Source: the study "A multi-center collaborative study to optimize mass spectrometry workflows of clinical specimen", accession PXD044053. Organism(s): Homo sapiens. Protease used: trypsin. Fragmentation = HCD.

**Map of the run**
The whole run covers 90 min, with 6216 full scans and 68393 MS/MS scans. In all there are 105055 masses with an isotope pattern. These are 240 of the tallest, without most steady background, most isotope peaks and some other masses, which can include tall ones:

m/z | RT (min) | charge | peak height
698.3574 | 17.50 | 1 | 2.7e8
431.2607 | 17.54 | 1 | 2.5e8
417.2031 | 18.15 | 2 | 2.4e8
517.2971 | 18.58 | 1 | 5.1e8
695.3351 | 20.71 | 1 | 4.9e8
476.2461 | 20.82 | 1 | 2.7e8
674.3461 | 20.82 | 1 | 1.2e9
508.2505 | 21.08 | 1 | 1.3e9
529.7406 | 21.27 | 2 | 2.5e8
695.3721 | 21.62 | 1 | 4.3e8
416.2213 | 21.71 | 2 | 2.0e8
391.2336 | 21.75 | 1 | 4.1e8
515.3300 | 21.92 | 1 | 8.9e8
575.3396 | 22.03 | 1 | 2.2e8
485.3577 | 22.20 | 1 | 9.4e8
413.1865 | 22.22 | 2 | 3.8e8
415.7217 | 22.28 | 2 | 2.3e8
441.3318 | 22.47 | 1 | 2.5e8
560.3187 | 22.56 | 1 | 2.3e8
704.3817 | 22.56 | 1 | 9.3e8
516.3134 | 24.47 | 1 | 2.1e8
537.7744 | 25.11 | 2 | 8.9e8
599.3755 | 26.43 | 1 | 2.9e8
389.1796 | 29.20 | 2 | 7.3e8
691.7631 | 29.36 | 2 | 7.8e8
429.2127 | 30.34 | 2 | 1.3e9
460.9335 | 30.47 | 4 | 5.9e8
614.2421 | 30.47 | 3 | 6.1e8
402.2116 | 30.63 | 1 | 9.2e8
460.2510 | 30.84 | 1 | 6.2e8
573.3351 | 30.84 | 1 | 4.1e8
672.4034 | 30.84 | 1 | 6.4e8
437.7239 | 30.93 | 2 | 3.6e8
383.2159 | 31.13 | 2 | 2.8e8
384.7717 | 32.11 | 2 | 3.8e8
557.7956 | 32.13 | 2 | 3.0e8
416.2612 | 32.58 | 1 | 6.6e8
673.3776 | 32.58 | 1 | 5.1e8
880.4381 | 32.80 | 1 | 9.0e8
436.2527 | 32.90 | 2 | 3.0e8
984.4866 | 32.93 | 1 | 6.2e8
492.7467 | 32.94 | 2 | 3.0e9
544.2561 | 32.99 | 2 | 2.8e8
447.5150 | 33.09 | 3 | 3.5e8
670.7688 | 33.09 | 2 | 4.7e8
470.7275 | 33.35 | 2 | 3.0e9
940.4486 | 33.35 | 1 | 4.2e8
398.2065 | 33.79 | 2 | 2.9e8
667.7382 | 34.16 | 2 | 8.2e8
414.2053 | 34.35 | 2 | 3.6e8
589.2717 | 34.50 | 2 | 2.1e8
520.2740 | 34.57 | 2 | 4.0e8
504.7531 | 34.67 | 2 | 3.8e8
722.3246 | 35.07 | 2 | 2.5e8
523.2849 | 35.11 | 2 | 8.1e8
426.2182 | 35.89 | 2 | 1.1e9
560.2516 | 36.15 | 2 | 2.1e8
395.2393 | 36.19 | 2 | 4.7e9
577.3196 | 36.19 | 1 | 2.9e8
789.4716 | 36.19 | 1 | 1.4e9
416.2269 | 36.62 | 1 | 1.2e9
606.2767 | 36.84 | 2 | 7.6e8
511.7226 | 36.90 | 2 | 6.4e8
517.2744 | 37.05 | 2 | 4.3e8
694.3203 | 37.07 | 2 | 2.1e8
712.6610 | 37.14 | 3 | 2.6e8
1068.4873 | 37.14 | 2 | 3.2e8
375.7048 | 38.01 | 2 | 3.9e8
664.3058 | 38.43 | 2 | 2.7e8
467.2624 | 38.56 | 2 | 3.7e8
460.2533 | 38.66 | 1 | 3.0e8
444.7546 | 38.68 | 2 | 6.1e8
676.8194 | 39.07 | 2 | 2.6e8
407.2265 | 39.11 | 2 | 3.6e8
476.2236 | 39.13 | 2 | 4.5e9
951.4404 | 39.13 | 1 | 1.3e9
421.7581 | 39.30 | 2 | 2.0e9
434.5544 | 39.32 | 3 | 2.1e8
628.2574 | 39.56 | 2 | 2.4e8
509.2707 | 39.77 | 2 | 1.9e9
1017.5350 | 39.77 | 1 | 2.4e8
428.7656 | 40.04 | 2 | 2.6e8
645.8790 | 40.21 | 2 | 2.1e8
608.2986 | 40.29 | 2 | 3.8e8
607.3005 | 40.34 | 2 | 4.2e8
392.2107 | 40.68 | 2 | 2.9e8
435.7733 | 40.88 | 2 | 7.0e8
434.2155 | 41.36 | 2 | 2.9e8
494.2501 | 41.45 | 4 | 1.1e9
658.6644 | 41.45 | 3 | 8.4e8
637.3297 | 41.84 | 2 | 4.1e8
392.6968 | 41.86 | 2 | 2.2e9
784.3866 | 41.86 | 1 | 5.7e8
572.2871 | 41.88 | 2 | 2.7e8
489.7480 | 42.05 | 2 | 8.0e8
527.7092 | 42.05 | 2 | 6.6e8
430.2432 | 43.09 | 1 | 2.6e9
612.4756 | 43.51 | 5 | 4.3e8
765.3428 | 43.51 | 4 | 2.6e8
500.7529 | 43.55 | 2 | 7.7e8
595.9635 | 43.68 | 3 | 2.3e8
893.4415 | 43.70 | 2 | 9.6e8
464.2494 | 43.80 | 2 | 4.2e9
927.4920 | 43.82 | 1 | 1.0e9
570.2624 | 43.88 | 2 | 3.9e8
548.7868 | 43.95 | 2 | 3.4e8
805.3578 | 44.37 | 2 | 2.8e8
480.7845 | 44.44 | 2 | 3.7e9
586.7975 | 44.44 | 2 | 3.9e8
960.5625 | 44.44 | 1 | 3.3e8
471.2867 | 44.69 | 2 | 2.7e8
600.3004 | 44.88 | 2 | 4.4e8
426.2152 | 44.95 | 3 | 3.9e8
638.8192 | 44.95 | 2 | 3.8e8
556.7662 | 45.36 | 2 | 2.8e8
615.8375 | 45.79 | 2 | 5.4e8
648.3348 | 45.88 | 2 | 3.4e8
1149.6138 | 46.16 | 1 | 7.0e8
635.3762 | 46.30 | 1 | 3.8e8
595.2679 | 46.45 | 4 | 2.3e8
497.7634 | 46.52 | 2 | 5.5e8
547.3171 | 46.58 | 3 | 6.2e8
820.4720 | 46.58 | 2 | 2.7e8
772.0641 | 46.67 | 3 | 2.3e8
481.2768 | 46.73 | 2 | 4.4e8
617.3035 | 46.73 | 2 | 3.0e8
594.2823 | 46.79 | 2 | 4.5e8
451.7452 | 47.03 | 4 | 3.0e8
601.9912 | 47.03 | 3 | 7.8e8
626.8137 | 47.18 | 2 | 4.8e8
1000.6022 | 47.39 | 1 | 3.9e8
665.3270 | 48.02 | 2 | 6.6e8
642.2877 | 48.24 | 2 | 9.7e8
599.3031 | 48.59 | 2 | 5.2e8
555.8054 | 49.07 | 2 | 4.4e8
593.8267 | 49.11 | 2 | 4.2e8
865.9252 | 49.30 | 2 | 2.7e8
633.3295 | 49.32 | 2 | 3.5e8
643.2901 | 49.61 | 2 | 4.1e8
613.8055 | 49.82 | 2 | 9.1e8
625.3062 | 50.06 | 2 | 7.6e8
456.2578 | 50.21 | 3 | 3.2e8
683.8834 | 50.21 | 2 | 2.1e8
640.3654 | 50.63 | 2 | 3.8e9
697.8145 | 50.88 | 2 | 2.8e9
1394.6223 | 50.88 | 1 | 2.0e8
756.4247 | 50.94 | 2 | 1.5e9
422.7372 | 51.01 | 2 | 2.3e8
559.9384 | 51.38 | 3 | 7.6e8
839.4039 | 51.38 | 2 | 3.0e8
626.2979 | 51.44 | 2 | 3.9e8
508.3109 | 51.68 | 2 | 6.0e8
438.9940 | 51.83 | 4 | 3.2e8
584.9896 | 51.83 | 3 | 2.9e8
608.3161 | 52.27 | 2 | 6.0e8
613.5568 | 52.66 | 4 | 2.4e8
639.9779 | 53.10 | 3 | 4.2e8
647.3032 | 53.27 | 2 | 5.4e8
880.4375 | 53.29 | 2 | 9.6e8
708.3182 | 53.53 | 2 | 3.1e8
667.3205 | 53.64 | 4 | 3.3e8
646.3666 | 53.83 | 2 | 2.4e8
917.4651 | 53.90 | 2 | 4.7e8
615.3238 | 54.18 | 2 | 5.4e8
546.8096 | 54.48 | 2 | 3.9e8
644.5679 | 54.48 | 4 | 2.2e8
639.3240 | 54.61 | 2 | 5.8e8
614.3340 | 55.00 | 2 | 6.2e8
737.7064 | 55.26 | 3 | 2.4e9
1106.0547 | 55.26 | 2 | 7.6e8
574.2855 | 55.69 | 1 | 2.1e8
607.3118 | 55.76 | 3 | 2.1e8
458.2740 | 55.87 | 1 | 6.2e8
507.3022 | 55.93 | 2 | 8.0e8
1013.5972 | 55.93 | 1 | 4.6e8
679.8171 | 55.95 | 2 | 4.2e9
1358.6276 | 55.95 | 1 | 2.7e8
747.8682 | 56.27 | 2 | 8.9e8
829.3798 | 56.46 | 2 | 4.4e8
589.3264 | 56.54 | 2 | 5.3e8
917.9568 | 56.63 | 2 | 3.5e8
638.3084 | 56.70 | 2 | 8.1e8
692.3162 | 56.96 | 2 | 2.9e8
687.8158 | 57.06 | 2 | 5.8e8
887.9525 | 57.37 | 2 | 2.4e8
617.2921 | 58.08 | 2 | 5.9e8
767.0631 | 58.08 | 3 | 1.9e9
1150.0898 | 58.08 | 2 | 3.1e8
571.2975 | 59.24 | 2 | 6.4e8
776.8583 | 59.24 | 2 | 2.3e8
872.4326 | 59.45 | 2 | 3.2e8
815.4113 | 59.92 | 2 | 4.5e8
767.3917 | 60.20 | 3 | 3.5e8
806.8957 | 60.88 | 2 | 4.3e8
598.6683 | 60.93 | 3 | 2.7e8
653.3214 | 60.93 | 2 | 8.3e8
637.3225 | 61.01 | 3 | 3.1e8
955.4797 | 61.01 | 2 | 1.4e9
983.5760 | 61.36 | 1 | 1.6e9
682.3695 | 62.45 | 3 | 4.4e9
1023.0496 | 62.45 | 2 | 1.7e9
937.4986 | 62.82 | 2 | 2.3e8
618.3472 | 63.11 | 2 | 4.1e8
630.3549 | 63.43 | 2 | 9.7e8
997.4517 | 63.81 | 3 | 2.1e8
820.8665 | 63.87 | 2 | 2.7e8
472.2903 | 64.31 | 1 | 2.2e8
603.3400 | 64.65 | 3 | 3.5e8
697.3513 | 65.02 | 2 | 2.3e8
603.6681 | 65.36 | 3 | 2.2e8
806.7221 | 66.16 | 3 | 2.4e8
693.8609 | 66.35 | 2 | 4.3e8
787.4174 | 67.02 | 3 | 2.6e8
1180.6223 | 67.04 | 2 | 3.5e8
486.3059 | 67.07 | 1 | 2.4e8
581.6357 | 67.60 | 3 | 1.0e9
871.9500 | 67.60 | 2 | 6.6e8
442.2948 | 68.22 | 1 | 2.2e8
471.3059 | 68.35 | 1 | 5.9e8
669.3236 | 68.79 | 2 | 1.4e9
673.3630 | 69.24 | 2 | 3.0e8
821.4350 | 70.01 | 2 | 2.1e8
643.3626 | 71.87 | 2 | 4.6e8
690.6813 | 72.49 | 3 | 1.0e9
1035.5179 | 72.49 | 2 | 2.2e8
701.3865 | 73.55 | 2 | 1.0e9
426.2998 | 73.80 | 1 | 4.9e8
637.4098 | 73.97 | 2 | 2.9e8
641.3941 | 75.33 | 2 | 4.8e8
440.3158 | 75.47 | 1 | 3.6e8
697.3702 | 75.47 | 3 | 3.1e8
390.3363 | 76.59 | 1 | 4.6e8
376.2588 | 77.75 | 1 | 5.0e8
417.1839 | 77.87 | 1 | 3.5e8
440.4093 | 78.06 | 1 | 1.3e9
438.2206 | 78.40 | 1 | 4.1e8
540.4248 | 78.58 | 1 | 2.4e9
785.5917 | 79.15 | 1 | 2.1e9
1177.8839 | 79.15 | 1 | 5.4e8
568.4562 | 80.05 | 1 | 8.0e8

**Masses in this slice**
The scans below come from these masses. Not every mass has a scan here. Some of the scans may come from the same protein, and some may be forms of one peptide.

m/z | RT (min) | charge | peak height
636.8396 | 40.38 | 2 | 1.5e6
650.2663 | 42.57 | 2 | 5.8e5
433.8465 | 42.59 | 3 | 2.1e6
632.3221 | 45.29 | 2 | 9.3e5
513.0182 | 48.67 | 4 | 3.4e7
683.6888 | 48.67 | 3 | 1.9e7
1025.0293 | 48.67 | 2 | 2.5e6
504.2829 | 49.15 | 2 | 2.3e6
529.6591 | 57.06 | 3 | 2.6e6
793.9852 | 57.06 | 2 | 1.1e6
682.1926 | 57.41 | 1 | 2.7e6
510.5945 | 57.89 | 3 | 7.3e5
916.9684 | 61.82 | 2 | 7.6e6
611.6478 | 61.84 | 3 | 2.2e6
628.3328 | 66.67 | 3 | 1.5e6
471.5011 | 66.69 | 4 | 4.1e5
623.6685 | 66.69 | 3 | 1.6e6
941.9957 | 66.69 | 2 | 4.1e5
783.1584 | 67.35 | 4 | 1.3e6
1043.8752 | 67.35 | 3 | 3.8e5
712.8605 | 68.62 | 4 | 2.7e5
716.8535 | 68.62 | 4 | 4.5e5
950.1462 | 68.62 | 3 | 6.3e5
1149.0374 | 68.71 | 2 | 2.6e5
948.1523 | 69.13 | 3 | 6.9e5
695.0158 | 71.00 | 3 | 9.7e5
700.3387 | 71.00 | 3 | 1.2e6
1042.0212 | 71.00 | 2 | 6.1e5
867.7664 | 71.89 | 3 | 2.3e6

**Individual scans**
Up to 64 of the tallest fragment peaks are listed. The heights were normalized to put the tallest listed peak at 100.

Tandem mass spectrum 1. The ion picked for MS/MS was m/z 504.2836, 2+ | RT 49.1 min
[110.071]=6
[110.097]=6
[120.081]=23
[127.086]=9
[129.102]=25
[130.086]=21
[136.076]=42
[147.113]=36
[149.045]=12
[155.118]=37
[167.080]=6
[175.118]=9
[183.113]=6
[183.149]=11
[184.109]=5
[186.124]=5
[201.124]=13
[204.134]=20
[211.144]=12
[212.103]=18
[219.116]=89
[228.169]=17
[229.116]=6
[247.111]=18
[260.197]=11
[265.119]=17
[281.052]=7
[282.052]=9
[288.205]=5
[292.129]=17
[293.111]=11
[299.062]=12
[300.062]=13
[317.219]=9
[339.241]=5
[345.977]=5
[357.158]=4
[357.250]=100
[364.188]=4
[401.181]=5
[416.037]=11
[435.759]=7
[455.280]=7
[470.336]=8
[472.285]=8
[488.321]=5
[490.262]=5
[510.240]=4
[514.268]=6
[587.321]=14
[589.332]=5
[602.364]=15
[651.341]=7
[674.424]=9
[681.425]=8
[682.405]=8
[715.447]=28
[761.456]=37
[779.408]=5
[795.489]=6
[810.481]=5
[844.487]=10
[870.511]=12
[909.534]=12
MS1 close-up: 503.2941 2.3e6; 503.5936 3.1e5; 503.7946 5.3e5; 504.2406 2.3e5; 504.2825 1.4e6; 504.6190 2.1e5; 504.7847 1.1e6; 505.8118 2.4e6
Assignments: 147.113 = y1; 260.197 = y2; 357.250 = y3; 470.336 = y4; 674.424 = y6; 761.456 = y7; 247.111 = b2; 129.102 = y1-H2O; 130.086 = y1-NH3; 339.241 = y3-H2O; 183.113 = b2-CH4SO; 587.321 = b6-CH4SO; 219.116 = a2; 472.285 = precursor-CH4SO++; 292.129 = int. SGF; 120.081 = Imm-F
Interpretation: M(+15.99)VSGFIPLK
Probability: 99%
Source protein: Alpha-2-macroglobulin (A2M, P01023) (or a close relative)

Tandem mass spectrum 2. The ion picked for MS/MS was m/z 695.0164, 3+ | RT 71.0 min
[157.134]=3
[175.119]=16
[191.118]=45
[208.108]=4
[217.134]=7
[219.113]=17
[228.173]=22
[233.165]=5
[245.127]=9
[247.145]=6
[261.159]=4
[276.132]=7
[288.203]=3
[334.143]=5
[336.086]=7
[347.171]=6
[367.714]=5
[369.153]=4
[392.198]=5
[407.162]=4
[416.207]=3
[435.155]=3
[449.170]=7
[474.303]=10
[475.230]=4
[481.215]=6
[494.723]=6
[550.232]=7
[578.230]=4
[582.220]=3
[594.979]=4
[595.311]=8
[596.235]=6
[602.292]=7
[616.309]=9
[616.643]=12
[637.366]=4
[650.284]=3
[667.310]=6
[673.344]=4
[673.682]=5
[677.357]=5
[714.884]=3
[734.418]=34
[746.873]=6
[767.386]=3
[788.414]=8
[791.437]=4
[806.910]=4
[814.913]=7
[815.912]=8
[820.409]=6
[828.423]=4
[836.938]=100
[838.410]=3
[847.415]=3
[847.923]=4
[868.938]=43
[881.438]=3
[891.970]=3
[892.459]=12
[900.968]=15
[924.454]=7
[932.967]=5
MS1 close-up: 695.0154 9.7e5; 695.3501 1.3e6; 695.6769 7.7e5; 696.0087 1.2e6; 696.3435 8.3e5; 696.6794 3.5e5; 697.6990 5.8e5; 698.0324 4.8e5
Assignments: 175.119 = y1; 288.203 = y2; 474.303 = y4; 637.366 = y5; 734.418 = y6; 367.714 = y6++; 673.344 = y11++; 746.873 = y12++; 820.409 = y13++; 868.938 = y14++; 932.967 = y15++; 219.113 = b2; 347.171 = b3; 788.414 = y13-CH4SO++; 836.938 = y14-CH4SO++; 900.968 = y15-CH4SO++; 924.454 = y15-NH3++; 191.118 = a2; 673.682 = precursor-CH4SO+++; 392.198 = int. PFF
Interpretation: AFQPFFVELTM(+15.99)PYSVIR, carrying a sodium ion in place of a proton (+21.982 Da) at an undetermined site
Probability: 90%
Source protein: Alpha-2-macroglobulin (A2M, P01023) (or a close relative)

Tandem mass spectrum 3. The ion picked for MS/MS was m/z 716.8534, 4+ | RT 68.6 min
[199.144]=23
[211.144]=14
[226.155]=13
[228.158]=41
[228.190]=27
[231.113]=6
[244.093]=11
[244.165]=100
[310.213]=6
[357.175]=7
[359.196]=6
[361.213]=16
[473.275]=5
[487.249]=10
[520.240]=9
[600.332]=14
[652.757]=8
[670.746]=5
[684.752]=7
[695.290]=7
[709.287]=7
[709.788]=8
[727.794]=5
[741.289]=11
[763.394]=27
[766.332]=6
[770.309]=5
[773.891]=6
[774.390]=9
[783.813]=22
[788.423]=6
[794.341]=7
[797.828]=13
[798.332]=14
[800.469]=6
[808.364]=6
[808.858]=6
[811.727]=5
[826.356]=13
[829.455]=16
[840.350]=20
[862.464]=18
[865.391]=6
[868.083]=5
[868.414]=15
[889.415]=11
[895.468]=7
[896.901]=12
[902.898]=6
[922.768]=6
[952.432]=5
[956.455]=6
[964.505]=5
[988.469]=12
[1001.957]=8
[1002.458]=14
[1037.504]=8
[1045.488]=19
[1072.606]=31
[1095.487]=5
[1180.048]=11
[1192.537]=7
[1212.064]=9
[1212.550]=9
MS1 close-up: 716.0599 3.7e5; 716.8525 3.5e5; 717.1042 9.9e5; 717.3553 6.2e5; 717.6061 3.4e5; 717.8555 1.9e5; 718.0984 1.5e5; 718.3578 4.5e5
Assignments: 244.165 = y2; 359.196 = y3; 487.249 = y4; 600.332 = y5; 763.394 = y6; 862.464 = y7; 1072.606 = y9; 895.468 = y15++; 889.415 = y22+++; 199.144 = b2; 783.813 = b13++; 840.350 = b14++; 896.901 = b15++; 1001.957 = b17++; 226.155 = y2-H2O; 310.213 = int. PLV; 357.175 = int. IQD; 473.275 = int. PLVY; 520.240 = int. YIQD; 1002.458 = b17++ isotope
Interpretation: VVSM(+15.99)DENFHPLNELIPLVYIQDPK + a potassium ion in place of a proton (+37.956 Da) (site open)
Probability: 35%
Source protein: Alpha-2-macroglobulin (A2M, P01023), if the peptide is right

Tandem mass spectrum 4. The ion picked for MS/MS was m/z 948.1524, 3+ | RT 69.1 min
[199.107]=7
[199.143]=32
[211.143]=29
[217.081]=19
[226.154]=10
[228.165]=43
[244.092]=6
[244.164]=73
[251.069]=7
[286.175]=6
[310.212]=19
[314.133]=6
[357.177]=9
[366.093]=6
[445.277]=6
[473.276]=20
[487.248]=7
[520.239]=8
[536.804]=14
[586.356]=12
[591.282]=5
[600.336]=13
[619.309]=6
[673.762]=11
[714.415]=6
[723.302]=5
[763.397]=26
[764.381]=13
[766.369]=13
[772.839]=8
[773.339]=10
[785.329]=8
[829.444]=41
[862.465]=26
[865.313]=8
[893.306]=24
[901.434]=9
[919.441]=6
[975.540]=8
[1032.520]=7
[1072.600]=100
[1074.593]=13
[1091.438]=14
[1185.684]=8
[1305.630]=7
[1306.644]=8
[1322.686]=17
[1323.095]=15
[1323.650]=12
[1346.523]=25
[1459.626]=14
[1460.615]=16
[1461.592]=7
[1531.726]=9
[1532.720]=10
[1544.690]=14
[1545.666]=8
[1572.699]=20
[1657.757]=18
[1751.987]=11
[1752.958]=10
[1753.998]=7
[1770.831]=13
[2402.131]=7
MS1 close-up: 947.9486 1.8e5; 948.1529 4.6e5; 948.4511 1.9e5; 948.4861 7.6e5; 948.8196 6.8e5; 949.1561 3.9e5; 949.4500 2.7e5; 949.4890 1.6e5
Assignments: 244.164 = y2; 487.248 = y4; 600.336 = y5; 763.397 = y6; 862.465 = y7; 975.540 = y8; 1072.600 = y9; 536.804 = y9++; 1185.684 = y10; 714.415 = y12++; 1751.987 = y15; 199.143 = b2; 286.175 = b3; 1091.438 = b9; 772.839 = b13++; 1657.757 = b14; 1770.831 = b15; 226.154 = y2-H2O; 211.143 = int. PL; 244.092 = int. EN; 251.069 = int. SM(+31.99); 310.212 = int. PLV; 357.177 = int. LNE; 366.093 = int. SM(+31.99)D; 473.276 = int. PLVY; 520.239 = int. YIQD; 586.356 = int. PLVYI; 773.339 = b13++ isotope
Interpretation: VVSM(+31.99)DENFHPLNELIPLVYIQDPK
Probability: 80%
Source protein: Alpha-2-macroglobulin (A2M, P01023), if the peptide is right

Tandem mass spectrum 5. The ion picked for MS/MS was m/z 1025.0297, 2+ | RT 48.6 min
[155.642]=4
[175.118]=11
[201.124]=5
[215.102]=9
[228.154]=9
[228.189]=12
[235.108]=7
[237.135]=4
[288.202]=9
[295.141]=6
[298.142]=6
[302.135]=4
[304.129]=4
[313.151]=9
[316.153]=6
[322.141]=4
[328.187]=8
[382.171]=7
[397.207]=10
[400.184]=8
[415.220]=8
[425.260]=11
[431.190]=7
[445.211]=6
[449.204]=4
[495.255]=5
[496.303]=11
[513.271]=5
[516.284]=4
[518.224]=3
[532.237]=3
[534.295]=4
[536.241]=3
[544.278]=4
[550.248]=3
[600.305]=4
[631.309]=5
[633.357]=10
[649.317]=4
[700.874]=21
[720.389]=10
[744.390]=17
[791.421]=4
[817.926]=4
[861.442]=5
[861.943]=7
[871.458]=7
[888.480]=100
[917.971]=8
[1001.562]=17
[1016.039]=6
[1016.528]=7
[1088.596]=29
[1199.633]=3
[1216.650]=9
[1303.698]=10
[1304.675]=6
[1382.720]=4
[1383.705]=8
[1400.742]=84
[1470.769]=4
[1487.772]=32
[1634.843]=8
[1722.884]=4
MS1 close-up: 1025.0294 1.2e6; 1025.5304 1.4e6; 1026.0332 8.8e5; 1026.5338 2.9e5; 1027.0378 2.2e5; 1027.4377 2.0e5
Assignments: 175.118 = y1; 288.202 = y2; 425.260 = y3; 496.303 = y4; 633.357 = y5; 720.389 = y6; 791.421 = y7; 888.480 = y8; 1001.562 = y9; 1088.596 = y10; 1216.650 = y11; 1303.698 = y12; 1400.742 = y13; 700.874 = y13++; 1487.772 = y14; 744.390 = y14++; 1634.843 = y15; 817.926 = y15++; 861.442 = y16++; 917.971 = y17++; 215.102 = b2; 328.187 = b3; 415.220 = b4; 649.317 = b6; 871.458 = y8-NH3; 1199.633 = y11-NH3; 1382.720 = y13-H2O; 1383.705 = y13-NH3; 397.207 = b4-H2O; 544.278 = b5-H2O; 631.309 = b6-H2O; 1016.039 = precursor-H2O++; 1016.528 = precursor-NH3++; 201.124 = int. LS; 235.108 = int. SF; 295.141 = int. PSQ-H2O; 298.142 = int. DLS-H2O; 304.129 = int. SFS-H2O; 313.151 = int. PSQ; 316.153 = int. DLS; 322.141 = int. SFS; 400.184 = int. SPSQ; 861.943 = y16++ isotope
Interpretation: VDLSFSPSQSLPASHAHLR
Probability: 99%
Source protein: Alpha-2-macroglobulin (A2M, P01023)

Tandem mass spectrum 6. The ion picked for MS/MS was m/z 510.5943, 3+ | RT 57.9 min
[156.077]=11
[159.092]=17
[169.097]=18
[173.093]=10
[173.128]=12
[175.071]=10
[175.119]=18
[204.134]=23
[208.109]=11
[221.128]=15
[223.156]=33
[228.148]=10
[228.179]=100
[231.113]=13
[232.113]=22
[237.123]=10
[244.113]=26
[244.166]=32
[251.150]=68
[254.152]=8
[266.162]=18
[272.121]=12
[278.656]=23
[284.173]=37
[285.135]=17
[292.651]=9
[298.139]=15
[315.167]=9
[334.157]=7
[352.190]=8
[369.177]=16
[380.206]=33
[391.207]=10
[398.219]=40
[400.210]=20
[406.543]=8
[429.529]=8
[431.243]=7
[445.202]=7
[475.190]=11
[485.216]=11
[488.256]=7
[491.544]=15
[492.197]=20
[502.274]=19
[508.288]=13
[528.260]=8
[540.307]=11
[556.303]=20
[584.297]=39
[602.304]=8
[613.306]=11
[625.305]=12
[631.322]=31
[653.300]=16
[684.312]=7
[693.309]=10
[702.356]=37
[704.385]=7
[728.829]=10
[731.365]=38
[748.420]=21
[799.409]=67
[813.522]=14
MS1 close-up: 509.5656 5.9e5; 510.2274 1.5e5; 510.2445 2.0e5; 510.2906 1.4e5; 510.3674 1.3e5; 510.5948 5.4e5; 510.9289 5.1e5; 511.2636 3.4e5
Assignments: 284.173 = y2; 431.243 = y3; 502.274 = y4; 631.322 = y5; 702.356 = y6; 799.409 = y7; 400.210 = y7++; 251.150 = b2; 398.219 = b3; 584.297 = b4; 292.651 = b4++; 731.365 = b5; 266.162 = y2-H2O; 613.306 = y5-H2O; 391.207 = y7-H2O++; 380.206 = b3-H2O; 223.156 = a2; 556.303 = a4; 169.097 = int. PA; 285.135 = int. FH; 298.139 = int. PAE; 334.157 = int. FW; 369.177 = int. PAEA; 485.216 = int. EAFH; 653.300 = int. PAEAFH; 159.092 = Imm-W
Interpretation: HLFWFPAEAFHK
Probability: 99%
Source protein: Sushi domain-containing protein 5 (SUSD5, O60279)

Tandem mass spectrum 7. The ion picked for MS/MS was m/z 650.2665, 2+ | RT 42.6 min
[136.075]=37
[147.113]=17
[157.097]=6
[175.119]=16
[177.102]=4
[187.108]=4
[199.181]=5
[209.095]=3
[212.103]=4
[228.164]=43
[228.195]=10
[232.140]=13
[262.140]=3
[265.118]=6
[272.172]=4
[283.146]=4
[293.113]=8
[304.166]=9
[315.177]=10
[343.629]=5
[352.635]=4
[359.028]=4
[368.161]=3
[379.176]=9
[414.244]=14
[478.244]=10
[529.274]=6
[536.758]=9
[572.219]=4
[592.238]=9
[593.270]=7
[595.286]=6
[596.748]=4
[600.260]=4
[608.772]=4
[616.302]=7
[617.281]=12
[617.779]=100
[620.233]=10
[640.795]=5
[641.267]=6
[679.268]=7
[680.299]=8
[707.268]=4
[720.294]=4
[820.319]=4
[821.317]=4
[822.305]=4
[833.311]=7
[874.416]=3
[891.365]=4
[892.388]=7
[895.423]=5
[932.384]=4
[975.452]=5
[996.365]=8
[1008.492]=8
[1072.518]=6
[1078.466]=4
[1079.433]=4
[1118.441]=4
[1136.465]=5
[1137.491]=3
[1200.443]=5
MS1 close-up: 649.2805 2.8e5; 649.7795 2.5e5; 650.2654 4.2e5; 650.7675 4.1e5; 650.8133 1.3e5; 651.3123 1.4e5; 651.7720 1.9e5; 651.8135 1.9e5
Assignments: 175.119 = y1; 232.140 = y2; 379.176 = y3; 478.244 = y4; 593.270 = y5; 680.299 = y6; 833.311 = y7; 996.365 = y8; 572.219 = y9++; 1200.443 = y10; 157.097 = b2; 304.166 = b3; 620.233 = b5; 707.268 = b6; 315.177 = y3-CH4SO; 414.244 = y4-CH4SO; 529.274 = y5-CH4SO; 616.302 = y6-CH4SO; 1079.433 = y9-CH4SO; 1136.465 = y10-CH4SO; 592.238 = a5; 679.268 = a6; 641.267 = precursor-H2O++; 368.161 = int. GFY; 136.075 = Imm-Y
Interpretation: VGFYESDVM(+15.99)GR with an aluminium ion in place of three protons (+23.958 Da); the site is not settled
Probability: 90%
Source protein: Alpha-2-macroglobulin (A2M, P01023)

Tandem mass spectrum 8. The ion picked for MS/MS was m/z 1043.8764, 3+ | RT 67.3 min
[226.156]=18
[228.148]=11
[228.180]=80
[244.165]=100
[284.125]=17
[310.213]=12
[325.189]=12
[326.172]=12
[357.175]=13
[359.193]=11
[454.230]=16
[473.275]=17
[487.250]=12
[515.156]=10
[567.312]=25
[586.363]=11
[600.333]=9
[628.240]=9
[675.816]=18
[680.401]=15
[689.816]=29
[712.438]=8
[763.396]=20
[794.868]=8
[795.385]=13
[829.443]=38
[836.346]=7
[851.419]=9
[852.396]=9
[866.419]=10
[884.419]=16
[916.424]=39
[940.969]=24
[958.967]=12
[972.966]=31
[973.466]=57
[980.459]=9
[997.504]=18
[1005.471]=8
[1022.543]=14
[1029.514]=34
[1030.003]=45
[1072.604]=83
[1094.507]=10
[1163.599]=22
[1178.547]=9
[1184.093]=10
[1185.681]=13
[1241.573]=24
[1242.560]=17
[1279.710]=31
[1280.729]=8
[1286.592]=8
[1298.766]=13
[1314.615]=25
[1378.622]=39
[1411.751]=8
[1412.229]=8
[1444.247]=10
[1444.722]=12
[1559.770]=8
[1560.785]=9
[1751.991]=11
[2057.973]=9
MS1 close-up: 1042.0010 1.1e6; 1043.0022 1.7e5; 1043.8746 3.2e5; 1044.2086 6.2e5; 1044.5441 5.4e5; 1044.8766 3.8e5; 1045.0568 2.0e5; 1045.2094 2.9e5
Assignments: 244.165 = y2; 359.193 = y3; 487.250 = y4; 600.333 = y5; 763.396 = y6; 1072.604 = y9; 1185.681 = y10; 1298.766 = y11; 1751.991 = y15; 851.419 = b7; 980.459 = b8; 1094.507 = b9; 1241.573 = b10; 1378.622 = b11; 689.816 = b11++; 794.868 = b13++; 916.424 = b15++; 972.966 = b16++; 2057.973 = b17; 1029.514 = b17++; 1184.093 = b20++; 226.156 = y2-H2O; 1314.615 = b11-CH4SO; 1022.543 = precursor-CH4SO+++; 310.213 = int. PLV; 325.189 = int. PLN; 357.175 = int. LNE; 454.230 = int. PLNE; 473.275 = int. PLVY; 567.312 = int. PLNEL; 586.363 = int. PLVYI; 680.401 = int. PLNELI; 973.466 = b16++ isotope
Interpretation: FRVVSM(+15.99)DENFHPLNELIPLVYIQDPK
Probability: 99%
Source protein: Alpha-2-macroglobulin (A2M, P01023)

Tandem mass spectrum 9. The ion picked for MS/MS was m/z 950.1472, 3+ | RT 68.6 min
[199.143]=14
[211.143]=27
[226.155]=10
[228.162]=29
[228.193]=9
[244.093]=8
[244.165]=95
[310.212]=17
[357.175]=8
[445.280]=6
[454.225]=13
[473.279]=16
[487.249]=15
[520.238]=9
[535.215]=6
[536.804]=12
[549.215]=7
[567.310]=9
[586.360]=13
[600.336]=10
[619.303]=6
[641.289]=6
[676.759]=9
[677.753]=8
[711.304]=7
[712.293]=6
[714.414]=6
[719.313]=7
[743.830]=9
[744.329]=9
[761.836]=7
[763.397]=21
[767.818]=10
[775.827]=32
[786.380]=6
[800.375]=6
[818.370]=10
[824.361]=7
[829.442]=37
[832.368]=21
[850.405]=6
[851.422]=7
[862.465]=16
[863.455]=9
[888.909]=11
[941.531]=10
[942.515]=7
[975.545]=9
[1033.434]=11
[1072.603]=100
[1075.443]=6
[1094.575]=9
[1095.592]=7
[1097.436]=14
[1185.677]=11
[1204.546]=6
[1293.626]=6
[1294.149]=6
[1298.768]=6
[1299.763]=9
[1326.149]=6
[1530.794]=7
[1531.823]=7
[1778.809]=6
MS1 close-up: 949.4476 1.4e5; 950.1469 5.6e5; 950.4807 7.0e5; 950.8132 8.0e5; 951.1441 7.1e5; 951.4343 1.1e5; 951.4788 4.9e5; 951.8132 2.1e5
Against scan 8, this peptide measures about 281.19 Da lighter. Recurring here: that scan's y2, y4, y5, y6, y9, y10 and y11. Shifted by that mass, divided by the ion's charge: scan 8's b11 to 1097.436 (b9 here), b11++ to 549.215 (b9++ here), b15++ to 775.827 (b13++ here), b16++ to 832.368 (b14++ here), b17++ to 888.909 (b15++ here).
Assignments: 244.165 = y2; 487.249 = y4; 600.336 = y5; 763.397 = y6; 862.465 = y7; 975.545 = y8; 1072.603 = y9; 536.804 = y9++; 1185.677 = y10; 1298.768 = y11; 714.414 = y12++; 199.143 = b2; 1097.436 = b9; 549.215 = b9++; 711.304 = b12++; 775.827 = b13++; 832.368 = b14++; 888.909 = b15++; 226.155 = y2-H2O; 1033.434 = b9-CH4SO; 211.143 = int. PL; 244.093 = int. EN; 310.212 = int. PLV; 357.175 = int. LNE; 454.225 = int. PLNE; 520.238 = int. YIQD; 567.310 = int. PLNEL; 586.360 = int. PLVYI
Interpretation: VVSM(+15.99)DENFHPLNELIPLVYIQDPK + a sodium ion in place of a proton (+21.982 Da) (site open)
Probability: 85%
Source protein: Alpha-2-macroglobulin (A2M, P01023)

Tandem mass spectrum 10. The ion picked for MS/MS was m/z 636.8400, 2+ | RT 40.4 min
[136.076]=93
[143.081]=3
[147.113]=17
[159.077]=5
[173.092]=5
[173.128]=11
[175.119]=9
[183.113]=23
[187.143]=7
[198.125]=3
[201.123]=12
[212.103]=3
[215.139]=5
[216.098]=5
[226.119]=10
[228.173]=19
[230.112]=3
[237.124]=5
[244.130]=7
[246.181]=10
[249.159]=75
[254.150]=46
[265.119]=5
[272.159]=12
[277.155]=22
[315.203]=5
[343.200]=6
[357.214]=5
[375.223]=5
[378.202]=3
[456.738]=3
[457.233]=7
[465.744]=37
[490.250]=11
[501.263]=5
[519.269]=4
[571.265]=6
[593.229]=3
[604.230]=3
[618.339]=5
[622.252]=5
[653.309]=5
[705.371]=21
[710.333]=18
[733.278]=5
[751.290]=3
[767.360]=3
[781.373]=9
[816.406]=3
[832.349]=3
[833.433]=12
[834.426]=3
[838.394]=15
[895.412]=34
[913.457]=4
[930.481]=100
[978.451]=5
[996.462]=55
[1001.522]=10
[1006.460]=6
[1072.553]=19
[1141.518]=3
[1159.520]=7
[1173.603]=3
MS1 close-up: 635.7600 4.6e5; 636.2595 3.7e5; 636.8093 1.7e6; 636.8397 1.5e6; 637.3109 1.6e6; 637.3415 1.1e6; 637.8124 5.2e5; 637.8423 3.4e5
Assignments: 175.119 = y1; 519.269 = y4; 618.339 = y5; 705.371 = y6; 833.433 = y7; 930.481 = y8; 465.744 = y8++; 1001.522 = y9; 501.263 = y9++; 1072.553 = y10; 1173.603 = y11; 201.123 = b2; 272.159 = b3; 343.200 = b4; 816.406 = y7-NH3; 913.457 = y8-NH3; 456.738 = y8-H2O++; 457.233 = y8-NH3++; 183.113 = b2-H2O; 254.150 = b3-H2O; 173.128 = a2; 315.203 = a4; 143.081 = int. AA; 173.092 = int. TA; 198.125 = int. PQ-CO; 216.098 = int. QS; 226.119 = int. PQ; 244.130 = int. TAA
Interpretation: VTAAPQSVC(+57.02)ALR
Probability: 99%
Source protein: Alpha-2-macroglobulin (A2M, P01023)

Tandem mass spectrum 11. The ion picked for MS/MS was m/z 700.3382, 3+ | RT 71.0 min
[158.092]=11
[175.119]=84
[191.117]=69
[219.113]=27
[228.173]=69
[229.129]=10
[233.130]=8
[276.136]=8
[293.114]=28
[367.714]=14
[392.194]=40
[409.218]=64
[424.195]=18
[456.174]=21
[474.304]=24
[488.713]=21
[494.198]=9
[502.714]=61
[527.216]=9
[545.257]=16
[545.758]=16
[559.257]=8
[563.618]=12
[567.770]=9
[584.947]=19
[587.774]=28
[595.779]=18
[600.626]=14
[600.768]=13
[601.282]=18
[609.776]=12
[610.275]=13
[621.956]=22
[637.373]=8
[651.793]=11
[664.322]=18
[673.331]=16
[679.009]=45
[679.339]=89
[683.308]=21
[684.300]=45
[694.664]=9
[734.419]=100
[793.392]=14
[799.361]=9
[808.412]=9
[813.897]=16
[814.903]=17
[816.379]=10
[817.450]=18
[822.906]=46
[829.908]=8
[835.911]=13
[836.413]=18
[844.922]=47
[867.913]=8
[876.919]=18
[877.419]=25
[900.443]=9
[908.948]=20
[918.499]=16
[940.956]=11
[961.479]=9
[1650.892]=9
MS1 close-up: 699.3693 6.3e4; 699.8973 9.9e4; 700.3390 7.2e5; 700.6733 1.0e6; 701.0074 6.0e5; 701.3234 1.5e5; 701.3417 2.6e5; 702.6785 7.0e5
Assignments: 175.119 = y1; 474.304 = y4; 637.373 = y5; 734.419 = y6; 367.714 = y6++; 876.919 = y14++; 940.956 = y15++; 219.113 = b2; 158.092 = y1-NH3; 918.499 = y8-CH4SO; 844.922 = y14-CH4SO++; 867.913 = y14-H2O++; 191.117 = a2; 679.009 = precursor-CH4SO+++; 694.664 = precursor-NH3+++; 392.194 = int. PFF; 679.339 = precursor-CH4SO+++ isotope; 877.419 = y14++ isotope
Interpretation: AFQPFFVELTM(+15.99)PYSVIR with a potassium ion in place of a proton (+37.956 Da) (unlocalised)
Probability: 40%
Source protein: Alpha-2-macroglobulin (A2M, P01023) (or a close relative), if the peptide is right

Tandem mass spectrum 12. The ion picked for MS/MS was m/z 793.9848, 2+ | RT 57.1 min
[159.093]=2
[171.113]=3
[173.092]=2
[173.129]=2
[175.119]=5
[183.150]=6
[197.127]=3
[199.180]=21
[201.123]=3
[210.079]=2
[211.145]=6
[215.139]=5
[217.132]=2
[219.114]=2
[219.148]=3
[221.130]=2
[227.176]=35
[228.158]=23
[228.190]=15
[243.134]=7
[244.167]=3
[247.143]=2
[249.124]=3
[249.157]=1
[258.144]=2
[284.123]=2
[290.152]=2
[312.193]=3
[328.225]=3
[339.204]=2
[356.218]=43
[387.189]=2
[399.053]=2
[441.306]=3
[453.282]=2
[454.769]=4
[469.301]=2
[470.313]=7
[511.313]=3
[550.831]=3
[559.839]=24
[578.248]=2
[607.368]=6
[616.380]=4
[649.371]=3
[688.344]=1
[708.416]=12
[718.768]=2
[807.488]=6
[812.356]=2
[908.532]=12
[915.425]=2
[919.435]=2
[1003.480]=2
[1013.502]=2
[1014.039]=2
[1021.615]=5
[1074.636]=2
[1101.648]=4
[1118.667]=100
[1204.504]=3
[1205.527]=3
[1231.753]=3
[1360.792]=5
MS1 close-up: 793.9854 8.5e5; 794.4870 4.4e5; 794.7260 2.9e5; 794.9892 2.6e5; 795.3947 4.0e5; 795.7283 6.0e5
Assignments: 175.119 = y1; 470.313 = y4; 607.368 = y5; 708.416 = y6; 807.488 = y7; 908.532 = y8; 454.769 = y8++; 1021.615 = y9; 511.313 = y9++; 1118.667 = y10; 559.839 = y10++; 1231.753 = y11; 616.380 = y11++; 1360.792 = y12; 227.176 = b2; 356.218 = b3; 469.301 = b4; 453.282 = y4-NH3; 1101.648 = y10-NH3; 550.831 = y10-H2O++; 199.180 = a2; 328.225 = a3; 441.306 = a4; 173.129 = int. TV-CO; 183.150 = int. IP-CO; 197.127 = int. PV; 201.123 = int. TV; 211.145 = int. IP; 215.139 = int. LT; 243.134 = int. LE; 312.193 = int. PLT; 649.371 = int. PLTVTH
Interpretation: LLEIPLTVTHPVVR
Probability: 99%
Source protein: Alpha-2-macroglobulin (A2M, P01023)

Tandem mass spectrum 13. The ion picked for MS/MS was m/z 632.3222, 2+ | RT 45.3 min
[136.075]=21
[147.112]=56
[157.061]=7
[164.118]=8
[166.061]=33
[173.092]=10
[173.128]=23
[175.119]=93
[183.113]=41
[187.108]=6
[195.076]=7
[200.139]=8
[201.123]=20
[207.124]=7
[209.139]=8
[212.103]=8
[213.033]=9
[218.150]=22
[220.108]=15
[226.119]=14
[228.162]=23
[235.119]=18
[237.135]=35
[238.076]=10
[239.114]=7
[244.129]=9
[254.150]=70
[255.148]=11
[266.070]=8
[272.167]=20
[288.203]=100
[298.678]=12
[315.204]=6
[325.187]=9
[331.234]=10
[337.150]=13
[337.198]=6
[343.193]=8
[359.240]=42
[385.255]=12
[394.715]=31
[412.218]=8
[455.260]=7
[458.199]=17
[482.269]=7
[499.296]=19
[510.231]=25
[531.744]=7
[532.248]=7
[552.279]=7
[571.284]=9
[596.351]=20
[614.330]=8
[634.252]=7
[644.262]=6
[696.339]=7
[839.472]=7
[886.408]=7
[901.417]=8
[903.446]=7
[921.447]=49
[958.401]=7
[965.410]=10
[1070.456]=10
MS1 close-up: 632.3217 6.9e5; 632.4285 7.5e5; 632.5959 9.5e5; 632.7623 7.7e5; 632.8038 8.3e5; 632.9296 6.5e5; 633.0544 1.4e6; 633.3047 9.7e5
Compared with scan 10, the neutral mass is about 9.04 Da lighter. Recurring here: that scan's b2, b4 and y1. Shifted by that mass: that scan's y4 to 510.231, y6 to 696.339, y8 to 921.447.
Assignments: 175.119 = y1; 288.203 = y2; 359.240 = y3; 510.231 = y4; 696.339 = y6; 921.447 = y8; 201.123 = b2; 343.193 = b4; 183.113 = b2-H2O; 254.150 = b3-H2O; 325.187 = b4-H2O; 173.128 = a2; 315.204 = a4; 173.092 = int. TA; 187.108 = int. SV; 226.119 = int. PQ; 244.129 = int. TAA; 412.218 = int. PQSV; 634.252 = int. PQSVC(+47.98)A
Interpretation: VTAAPQSVC(+47.98)ALR
Probability: 90%
Source protein: Alpha-2-macroglobulin (A2M, P01023)

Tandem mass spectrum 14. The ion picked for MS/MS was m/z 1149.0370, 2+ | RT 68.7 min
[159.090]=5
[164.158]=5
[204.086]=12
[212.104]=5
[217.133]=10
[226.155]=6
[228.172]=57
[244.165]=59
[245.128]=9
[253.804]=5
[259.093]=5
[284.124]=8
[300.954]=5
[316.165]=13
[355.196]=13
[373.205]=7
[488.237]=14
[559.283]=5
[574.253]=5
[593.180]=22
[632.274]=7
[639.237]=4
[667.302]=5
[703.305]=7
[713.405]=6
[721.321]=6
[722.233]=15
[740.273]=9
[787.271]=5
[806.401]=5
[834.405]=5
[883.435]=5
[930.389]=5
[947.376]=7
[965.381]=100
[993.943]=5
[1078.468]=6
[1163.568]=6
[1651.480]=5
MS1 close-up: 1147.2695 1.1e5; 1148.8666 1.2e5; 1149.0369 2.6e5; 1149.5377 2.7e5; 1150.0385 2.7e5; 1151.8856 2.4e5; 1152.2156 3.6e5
Assignments: 244.165 = y2; 373.205 = y3; 488.237 = y4; 639.237 = y5; 740.273 = y6; 965.381 = y8; 1078.468 = y9; 259.093 = b2; 721.321 = b6; 834.405 = b7; 226.155 = y2-H2O; 355.196 = y3-H2O; 947.376 = y8-H2O; 632.274 = b5-H2O; 703.305 = b6-H2O; 217.133 = int. FP-CO; 245.128 = int. FP; 316.165 = int. PFA; 722.233 = int. PQTC(+47.98)DE
Interpretation: EEFPFALGVQTLPQTC(+47.98)DEPK
Probability: 90%
Source protein: Alpha-2-macroglobulin (A2M, P01023)

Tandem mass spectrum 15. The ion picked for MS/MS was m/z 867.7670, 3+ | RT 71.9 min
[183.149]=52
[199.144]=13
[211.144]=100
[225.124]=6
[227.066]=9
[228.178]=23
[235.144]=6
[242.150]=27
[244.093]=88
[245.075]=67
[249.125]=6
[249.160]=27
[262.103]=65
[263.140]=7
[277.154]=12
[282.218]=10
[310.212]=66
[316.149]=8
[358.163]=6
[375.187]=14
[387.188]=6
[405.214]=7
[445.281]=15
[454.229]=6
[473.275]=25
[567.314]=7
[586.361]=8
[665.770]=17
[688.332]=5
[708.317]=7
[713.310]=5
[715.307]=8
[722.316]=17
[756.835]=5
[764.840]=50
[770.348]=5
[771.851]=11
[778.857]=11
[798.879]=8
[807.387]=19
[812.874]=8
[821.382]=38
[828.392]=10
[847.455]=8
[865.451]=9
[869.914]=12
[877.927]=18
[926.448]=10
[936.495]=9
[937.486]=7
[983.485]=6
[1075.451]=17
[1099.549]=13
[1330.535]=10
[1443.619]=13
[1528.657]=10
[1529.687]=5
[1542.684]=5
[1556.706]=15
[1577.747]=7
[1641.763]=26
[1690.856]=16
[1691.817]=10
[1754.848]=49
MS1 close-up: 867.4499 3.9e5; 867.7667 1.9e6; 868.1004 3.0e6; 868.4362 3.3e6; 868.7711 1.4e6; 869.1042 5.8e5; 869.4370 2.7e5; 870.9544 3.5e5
Assignments: 262.103 = y2; 375.187 = y3; 847.455 = y7; 199.144 = b2; 1075.451 = b9; 764.840 = b13++; 1641.763 = b14; 821.382 = b14++; 1754.848 = b15; 877.927 = b15++; 926.448 = b16++; 244.093 = y2-H2O; 245.075 = y2-NH3; 358.163 = y3-NH3; 812.874 = b14-NH3++; 183.149 = int. PL-CO; 211.144 = int. PL; 235.144 = int. VY-CO; 242.150 = int. IQ; 249.160 = int. YI-CO; 263.140 = int. VY; 277.154 = int. YI; 310.212 = int. PLV; 405.214 = int. YIQ; 454.229 = int. PLNE; 473.275 = int. PLVY; 567.314 = int. PLNEL; 586.361 = int. PLVYI
Interpretation: VVSM(+15.99)DENFHPLNELIPLVYIQD
Probability: 85%
Source protein: Alpha-2-macroglobulin (A2M, P01023)

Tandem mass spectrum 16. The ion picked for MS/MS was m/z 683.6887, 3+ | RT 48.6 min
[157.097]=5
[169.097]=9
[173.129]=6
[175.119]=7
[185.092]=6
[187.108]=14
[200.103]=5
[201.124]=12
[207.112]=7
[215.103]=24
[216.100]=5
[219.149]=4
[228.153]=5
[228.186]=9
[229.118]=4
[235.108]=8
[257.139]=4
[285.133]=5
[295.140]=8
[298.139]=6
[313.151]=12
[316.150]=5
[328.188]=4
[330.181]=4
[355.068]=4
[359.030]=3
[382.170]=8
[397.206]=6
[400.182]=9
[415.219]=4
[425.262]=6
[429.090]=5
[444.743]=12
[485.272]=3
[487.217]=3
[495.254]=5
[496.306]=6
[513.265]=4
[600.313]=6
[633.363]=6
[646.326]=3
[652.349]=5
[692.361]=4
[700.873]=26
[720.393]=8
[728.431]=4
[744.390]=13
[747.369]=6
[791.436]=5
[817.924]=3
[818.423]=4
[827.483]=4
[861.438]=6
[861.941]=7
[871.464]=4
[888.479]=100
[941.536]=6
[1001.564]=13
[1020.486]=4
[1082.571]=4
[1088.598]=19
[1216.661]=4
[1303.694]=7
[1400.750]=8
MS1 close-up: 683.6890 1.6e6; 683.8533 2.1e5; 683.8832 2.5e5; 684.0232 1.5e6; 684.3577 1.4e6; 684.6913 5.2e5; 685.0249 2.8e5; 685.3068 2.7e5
The same neutral mass as scan 5, in a different charge state and at about the same time. The peaks in common include that scan's y10, y11, y12, y13, y13++, y14++, y15++ and y16++.
Assignments: 175.119 = y1; 425.262 = y3; 496.306 = y4; 633.363 = y5; 720.393 = y6; 791.436 = y7; 888.479 = y8; 444.743 = y8++; 1001.564 = y9; 1088.598 = y10; 1216.661 = y11; 1303.694 = y12; 652.349 = y12++; 1400.750 = y13; 700.873 = y13++; 744.390 = y14++; 817.924 = y15++; 861.438 = y16++; 215.103 = b2; 328.188 = b3; 415.219 = b4; 871.464 = y8-NH3; 600.313 = y11-NH3++; 692.361 = y13-NH3++; 397.206 = b4-H2O; 187.108 = a2; 157.097 = int. SP-CO; 169.097 = int. PA; 173.129 = int. LS-CO; 185.092 = int. SP; 201.124 = int. LS; 207.112 = int. SF-CO; 216.100 = int. SQ; 229.118 = int. DL; 235.108 = int. SF; 295.140 = int. PSQ-H2O; 298.139 = int. DLS-H2O; 313.151 = int. PSQ; 316.150 = int. DLS; 400.182 = int. SPSQ; 513.265 = int. PSQSL; 818.423 = y15++ isotope; 861.941 = y16++ isotope
Interpretation: VDLSFSPSQSLPASHAHLR
Probability: 99%
Source protein: Alpha-2-macroglobulin (A2M, P01023)

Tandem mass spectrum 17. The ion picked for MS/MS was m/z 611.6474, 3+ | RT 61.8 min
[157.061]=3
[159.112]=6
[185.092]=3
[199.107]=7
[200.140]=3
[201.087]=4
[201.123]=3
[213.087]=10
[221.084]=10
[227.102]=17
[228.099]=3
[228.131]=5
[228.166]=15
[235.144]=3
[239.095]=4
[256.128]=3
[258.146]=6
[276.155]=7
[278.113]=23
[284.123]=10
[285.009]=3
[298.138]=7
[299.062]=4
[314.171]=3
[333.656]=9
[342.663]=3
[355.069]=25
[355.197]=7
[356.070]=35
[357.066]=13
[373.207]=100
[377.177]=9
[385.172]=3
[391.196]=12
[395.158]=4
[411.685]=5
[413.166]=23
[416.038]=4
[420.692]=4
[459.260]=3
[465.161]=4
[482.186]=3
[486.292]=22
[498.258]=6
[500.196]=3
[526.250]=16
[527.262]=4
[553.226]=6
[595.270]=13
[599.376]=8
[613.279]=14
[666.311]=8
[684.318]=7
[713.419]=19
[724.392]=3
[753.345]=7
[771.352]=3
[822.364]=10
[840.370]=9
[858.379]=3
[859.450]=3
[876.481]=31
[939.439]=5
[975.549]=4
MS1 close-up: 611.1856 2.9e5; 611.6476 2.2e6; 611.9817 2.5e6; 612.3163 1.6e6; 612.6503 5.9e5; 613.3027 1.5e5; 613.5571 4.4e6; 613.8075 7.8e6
Assignments: 276.155 = y2; 373.207 = y3; 486.292 = y4; 599.376 = y5; 713.419 = y6; 876.481 = y7; 975.549 = y8; 213.087 = b2; 284.123 = b3; 413.166 = b4; 526.250 = b5; 613.279 = b6; 684.318 = b7; 771.352 = b8; 858.379 = b9; 258.146 = y2-H2O; 355.197 = y3-H2O; 859.450 = y7-NH3; 395.158 = b4-H2O; 595.270 = b6-H2O; 666.311 = b7-H2O; 753.345 = b8-H2O; 840.370 = b9-H2O; 939.439 = b10-H2O; 185.092 = a2; 256.128 = a3; 385.172 = a4; 498.258 = a5; 199.107 = int. PE-CO; 201.087 = int. AE; 201.123 = int. LS; 227.102 = int. PE; 278.113 = int. YN; 314.171 = int. AEL; 391.196 = int. YNL
Interpretation: PDAELSASSVYNLLPEK
Probability: 99%
Source protein: Alpha-2-macroglobulin (A2M, P01023)

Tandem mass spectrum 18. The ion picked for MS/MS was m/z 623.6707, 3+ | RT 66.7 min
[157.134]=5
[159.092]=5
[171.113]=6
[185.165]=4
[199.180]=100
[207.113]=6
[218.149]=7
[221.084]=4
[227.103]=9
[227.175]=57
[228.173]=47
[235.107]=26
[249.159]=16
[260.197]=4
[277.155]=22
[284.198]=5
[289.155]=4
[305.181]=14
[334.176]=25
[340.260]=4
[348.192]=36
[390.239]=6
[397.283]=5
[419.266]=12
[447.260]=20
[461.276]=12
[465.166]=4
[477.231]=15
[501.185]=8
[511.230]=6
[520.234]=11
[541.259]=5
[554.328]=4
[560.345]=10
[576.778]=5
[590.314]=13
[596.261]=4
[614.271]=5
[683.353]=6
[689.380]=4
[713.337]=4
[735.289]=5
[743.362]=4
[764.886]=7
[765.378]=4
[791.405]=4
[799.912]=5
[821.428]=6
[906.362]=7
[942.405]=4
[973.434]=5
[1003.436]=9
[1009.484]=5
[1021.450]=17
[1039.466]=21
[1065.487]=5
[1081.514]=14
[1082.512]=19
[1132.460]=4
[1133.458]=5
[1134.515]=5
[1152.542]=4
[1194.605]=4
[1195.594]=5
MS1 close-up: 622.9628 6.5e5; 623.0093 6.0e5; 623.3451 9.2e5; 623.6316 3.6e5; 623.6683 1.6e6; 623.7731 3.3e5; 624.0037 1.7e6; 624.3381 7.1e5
Assignments: 218.149 = y2; 305.181 = y3; 477.231 = y5; 590.314 = y6; 689.380 = y7; 765.378 = y15++; 227.175 = b2; 340.260 = b3; 1065.487 = y11-H2O; 199.180 = a2; 284.198 = int. AVL; 334.176 = int. YAV; 348.192 = int. IYA; 390.239 = int. LIY; 447.260 = int. IYAV; 461.276 = int. LIYA
Interpretation: LLIYAVLPTGDVIGDSAK and an aluminium ion in place of three protons (+23.958 Da), position not fixed by the fragments
Probability: 40%
Source protein: Alpha-2-macroglobulin (A2M, P01023), if the peptide is right

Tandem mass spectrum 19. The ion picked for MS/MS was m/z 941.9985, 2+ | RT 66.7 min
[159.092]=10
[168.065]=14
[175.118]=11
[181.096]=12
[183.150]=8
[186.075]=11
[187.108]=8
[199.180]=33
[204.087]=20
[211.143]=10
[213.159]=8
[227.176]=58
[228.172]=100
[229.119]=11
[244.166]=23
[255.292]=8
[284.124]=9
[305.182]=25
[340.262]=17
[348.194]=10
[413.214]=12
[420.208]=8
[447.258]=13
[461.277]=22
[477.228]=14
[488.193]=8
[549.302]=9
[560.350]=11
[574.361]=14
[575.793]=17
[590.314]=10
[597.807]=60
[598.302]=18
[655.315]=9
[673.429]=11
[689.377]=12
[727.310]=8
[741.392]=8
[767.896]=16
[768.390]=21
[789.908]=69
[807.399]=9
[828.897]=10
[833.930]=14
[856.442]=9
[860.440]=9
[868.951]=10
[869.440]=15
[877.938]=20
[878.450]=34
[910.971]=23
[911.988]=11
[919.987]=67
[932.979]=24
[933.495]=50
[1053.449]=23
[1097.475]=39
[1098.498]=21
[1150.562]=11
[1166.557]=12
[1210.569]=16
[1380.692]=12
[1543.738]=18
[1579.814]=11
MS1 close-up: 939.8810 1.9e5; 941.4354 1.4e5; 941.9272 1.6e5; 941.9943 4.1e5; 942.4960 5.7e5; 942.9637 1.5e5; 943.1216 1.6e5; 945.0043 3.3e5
Assignments: 305.182 = y3; 420.208 = y4; 477.228 = y5; 590.314 = y6; 689.377 = y7; 1097.475 = y11; 1210.569 = y12; 655.315 = y13++; 1380.692 = y14; 1543.738 = y15; 227.176 = b2; 340.262 = b3; 574.361 = b5; 673.429 = b6; 199.180 = a2; 933.495 = precursor-NH3++; 348.194 = int. IYA; 447.258 = int. IYAV; 461.277 = int. LIYA
Interpretation: LLIYAVLPTGDVIGDSAK with a potassium ion in place of a proton (+37.956 Da) (unlocalised)
Probability: 90%
Source protein: Alpha-2-macroglobulin (A2M, P01023)

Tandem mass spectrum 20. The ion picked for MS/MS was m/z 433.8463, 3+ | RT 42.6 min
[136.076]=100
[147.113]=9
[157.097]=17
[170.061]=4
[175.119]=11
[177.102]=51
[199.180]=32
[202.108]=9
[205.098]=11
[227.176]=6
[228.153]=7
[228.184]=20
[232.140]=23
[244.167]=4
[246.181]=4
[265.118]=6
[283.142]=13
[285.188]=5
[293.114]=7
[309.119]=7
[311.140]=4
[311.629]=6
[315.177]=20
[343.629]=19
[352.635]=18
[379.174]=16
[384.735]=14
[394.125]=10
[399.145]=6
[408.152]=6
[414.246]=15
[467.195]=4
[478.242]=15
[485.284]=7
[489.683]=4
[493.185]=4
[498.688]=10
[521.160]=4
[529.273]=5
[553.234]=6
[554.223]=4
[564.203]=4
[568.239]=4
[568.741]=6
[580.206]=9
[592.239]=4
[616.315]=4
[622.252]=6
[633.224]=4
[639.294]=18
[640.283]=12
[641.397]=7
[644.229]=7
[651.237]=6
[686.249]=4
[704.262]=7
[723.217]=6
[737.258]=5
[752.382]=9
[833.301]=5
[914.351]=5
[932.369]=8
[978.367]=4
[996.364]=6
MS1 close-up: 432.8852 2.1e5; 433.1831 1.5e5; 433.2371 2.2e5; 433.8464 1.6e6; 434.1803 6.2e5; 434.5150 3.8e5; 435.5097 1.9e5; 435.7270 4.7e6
Same neutral mass as scan 7, in a different charge state and at about the same time. A modification may sit on another residue here, which would move the fragments between the two sites. Recurring here: scan 7's b2, y1, y2, y3, y4, y7 and y8.
Assignments: 175.119 = y1; 232.140 = y2; 379.174 = y3; 478.242 = y4; 309.119 = y5++; 704.262 = y6; 352.635 = y6++; 833.301 = y7; 996.364 = y8; 498.688 = y8++; 157.097 = b2; 315.177 = y3-CH4SO; 414.246 = y4-CH4SO; 553.234 = y5-CH4SO; 686.249 = y6-H2O; 343.629 = y6-H2O++; 408.152 = y7-H2O++; 932.369 = y8-CH4SO; 978.367 = y8-H2O; 489.683 = y8-H2O++; 136.076 = Imm-Y
Interpretation: VGFYESDVM(+15.99)GR plus an aluminium ion in place of three protons (+23.958 Da), site not determined
Probability: 90%
Source protein: Alpha-2-macroglobulin (A2M, P01023)

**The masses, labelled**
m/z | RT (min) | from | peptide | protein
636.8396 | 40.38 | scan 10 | VTAAPQSVC(+57.02)ALR | A2M
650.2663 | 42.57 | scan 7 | VGFYESDVM(+15.99)GR, carrying an aluminium ion in place of three protons (+23.958 Da) at an undetermined site | A2M
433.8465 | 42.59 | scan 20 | VGFYESDVM(+15.99)GR + an aluminium ion in place of three protons (+23.958 Da) (site open) | A2M
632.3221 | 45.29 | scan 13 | VTAAPQSVC(+47.98)ALR | A2M
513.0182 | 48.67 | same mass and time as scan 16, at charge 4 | VDLSFSPSQSLPASHAHLR | A2M
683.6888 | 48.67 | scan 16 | VDLSFSPSQSLPASHAHLR | A2M
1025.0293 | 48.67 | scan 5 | VDLSFSPSQSLPASHAHLR | A2M
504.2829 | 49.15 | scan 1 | M(+15.99)VSGFIPLK | A2M (or a close relative)
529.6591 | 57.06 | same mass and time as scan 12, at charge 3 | LLEIPLTVTHPVVR | A2M
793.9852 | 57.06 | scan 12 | LLEIPLTVTHPVVR | A2M
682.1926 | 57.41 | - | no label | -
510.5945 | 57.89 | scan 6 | HLFWFPAEAFHK | SUSD5
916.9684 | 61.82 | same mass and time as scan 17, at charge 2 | PDAELSASSVYNLLPEK | A2M
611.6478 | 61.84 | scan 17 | PDAELSASSVYNLLPEK | A2M
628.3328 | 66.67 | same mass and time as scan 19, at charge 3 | LLIYAVLPTGDVIGDSAK with a potassium ion in place of a proton (+37.956 Da) (unlocalised) | A2M
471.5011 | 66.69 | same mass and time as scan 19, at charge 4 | LLIYAVLPTGDVIGDSAK with a potassium ion in place of a proton (+37.956 Da); the site is not settled | A2M
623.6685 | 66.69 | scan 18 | LLIYAVLPTGDVIGDSAK plus an aluminium ion in place of three protons (+23.958 Da), site not determined (only a guess) | A2M, if the peptide is right
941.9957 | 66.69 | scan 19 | LLIYAVLPTGDVIGDSAK with a potassium ion in place of a proton (+37.956 Da); the site is not settled | A2M
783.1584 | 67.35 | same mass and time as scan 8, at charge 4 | FRVVSM(+15.99)DENFHPLNELIPLVYIQDPK | A2M
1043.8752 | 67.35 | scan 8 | FRVVSM(+15.99)DENFHPLNELIPLVYIQDPK | A2M
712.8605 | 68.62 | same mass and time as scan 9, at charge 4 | VVSM(+15.99)DENFHPLNELIPLVYIQDPK and a sodium ion in place of a proton (+21.982 Da), position not fixed by the fragments | A2M
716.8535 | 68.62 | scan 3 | VVSM(+15.99)DENFHPLNELIPLVYIQDPK, carrying a potassium ion in place of a proton (+37.956 Da) at an undetermined site (only a guess) | A2M, if the peptide is right
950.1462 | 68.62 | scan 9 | VVSM(+15.99)DENFHPLNELIPLVYIQDPK + a sodium ion in place of a proton (+21.982 Da) (site open) | A2M
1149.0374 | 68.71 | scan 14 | EEFPFALGVQTLPQTC(+47.98)DEPK | A2M
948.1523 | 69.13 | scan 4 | VVSM(+31.99)DENFHPLNELIPLVYIQDPK (uncertain) | A2M, if the peptide is right
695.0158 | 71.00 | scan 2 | AFQPFFVELTM(+15.99)PYSVIR, carrying a sodium ion in place of a proton (+21.982 Da) at an undetermined site | A2M (or a close relative)
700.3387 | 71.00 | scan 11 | AFQPFFVELTM(+15.99)PYSVIR, carrying a potassium ion in place of a proton (+37.956 Da) at an undetermined site (only a guess) | A2M (or a close relative), if the peptide is right
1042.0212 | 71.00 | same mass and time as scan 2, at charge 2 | AFQPFFVELTM(+15.99)PYSVIR and a sodium ion in place of a proton (+21.982 Da), position not fixed by the fragments | A2M (or a close relative)
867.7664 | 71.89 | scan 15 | VVSM(+15.99)DENFHPLNELIPLVYIQD | A2M

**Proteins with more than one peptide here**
- Scans 1, 2, 5, 7, 8, 9, 10, 12, 13, 14, 15, 16, 17, 19 and 20: 12 peptides of Alpha-2-macroglobulin (A2M, P01023). These scans cover residues 146-171, 540-557, 568-598, 609-625, 705-715, 788-804, 1109-1122, 1337-1356 and 1385-1393 of its 1474 residues. 2 of the peptides could also come from a close relative. Scans 3, 4, 11 and 18 may belong here too.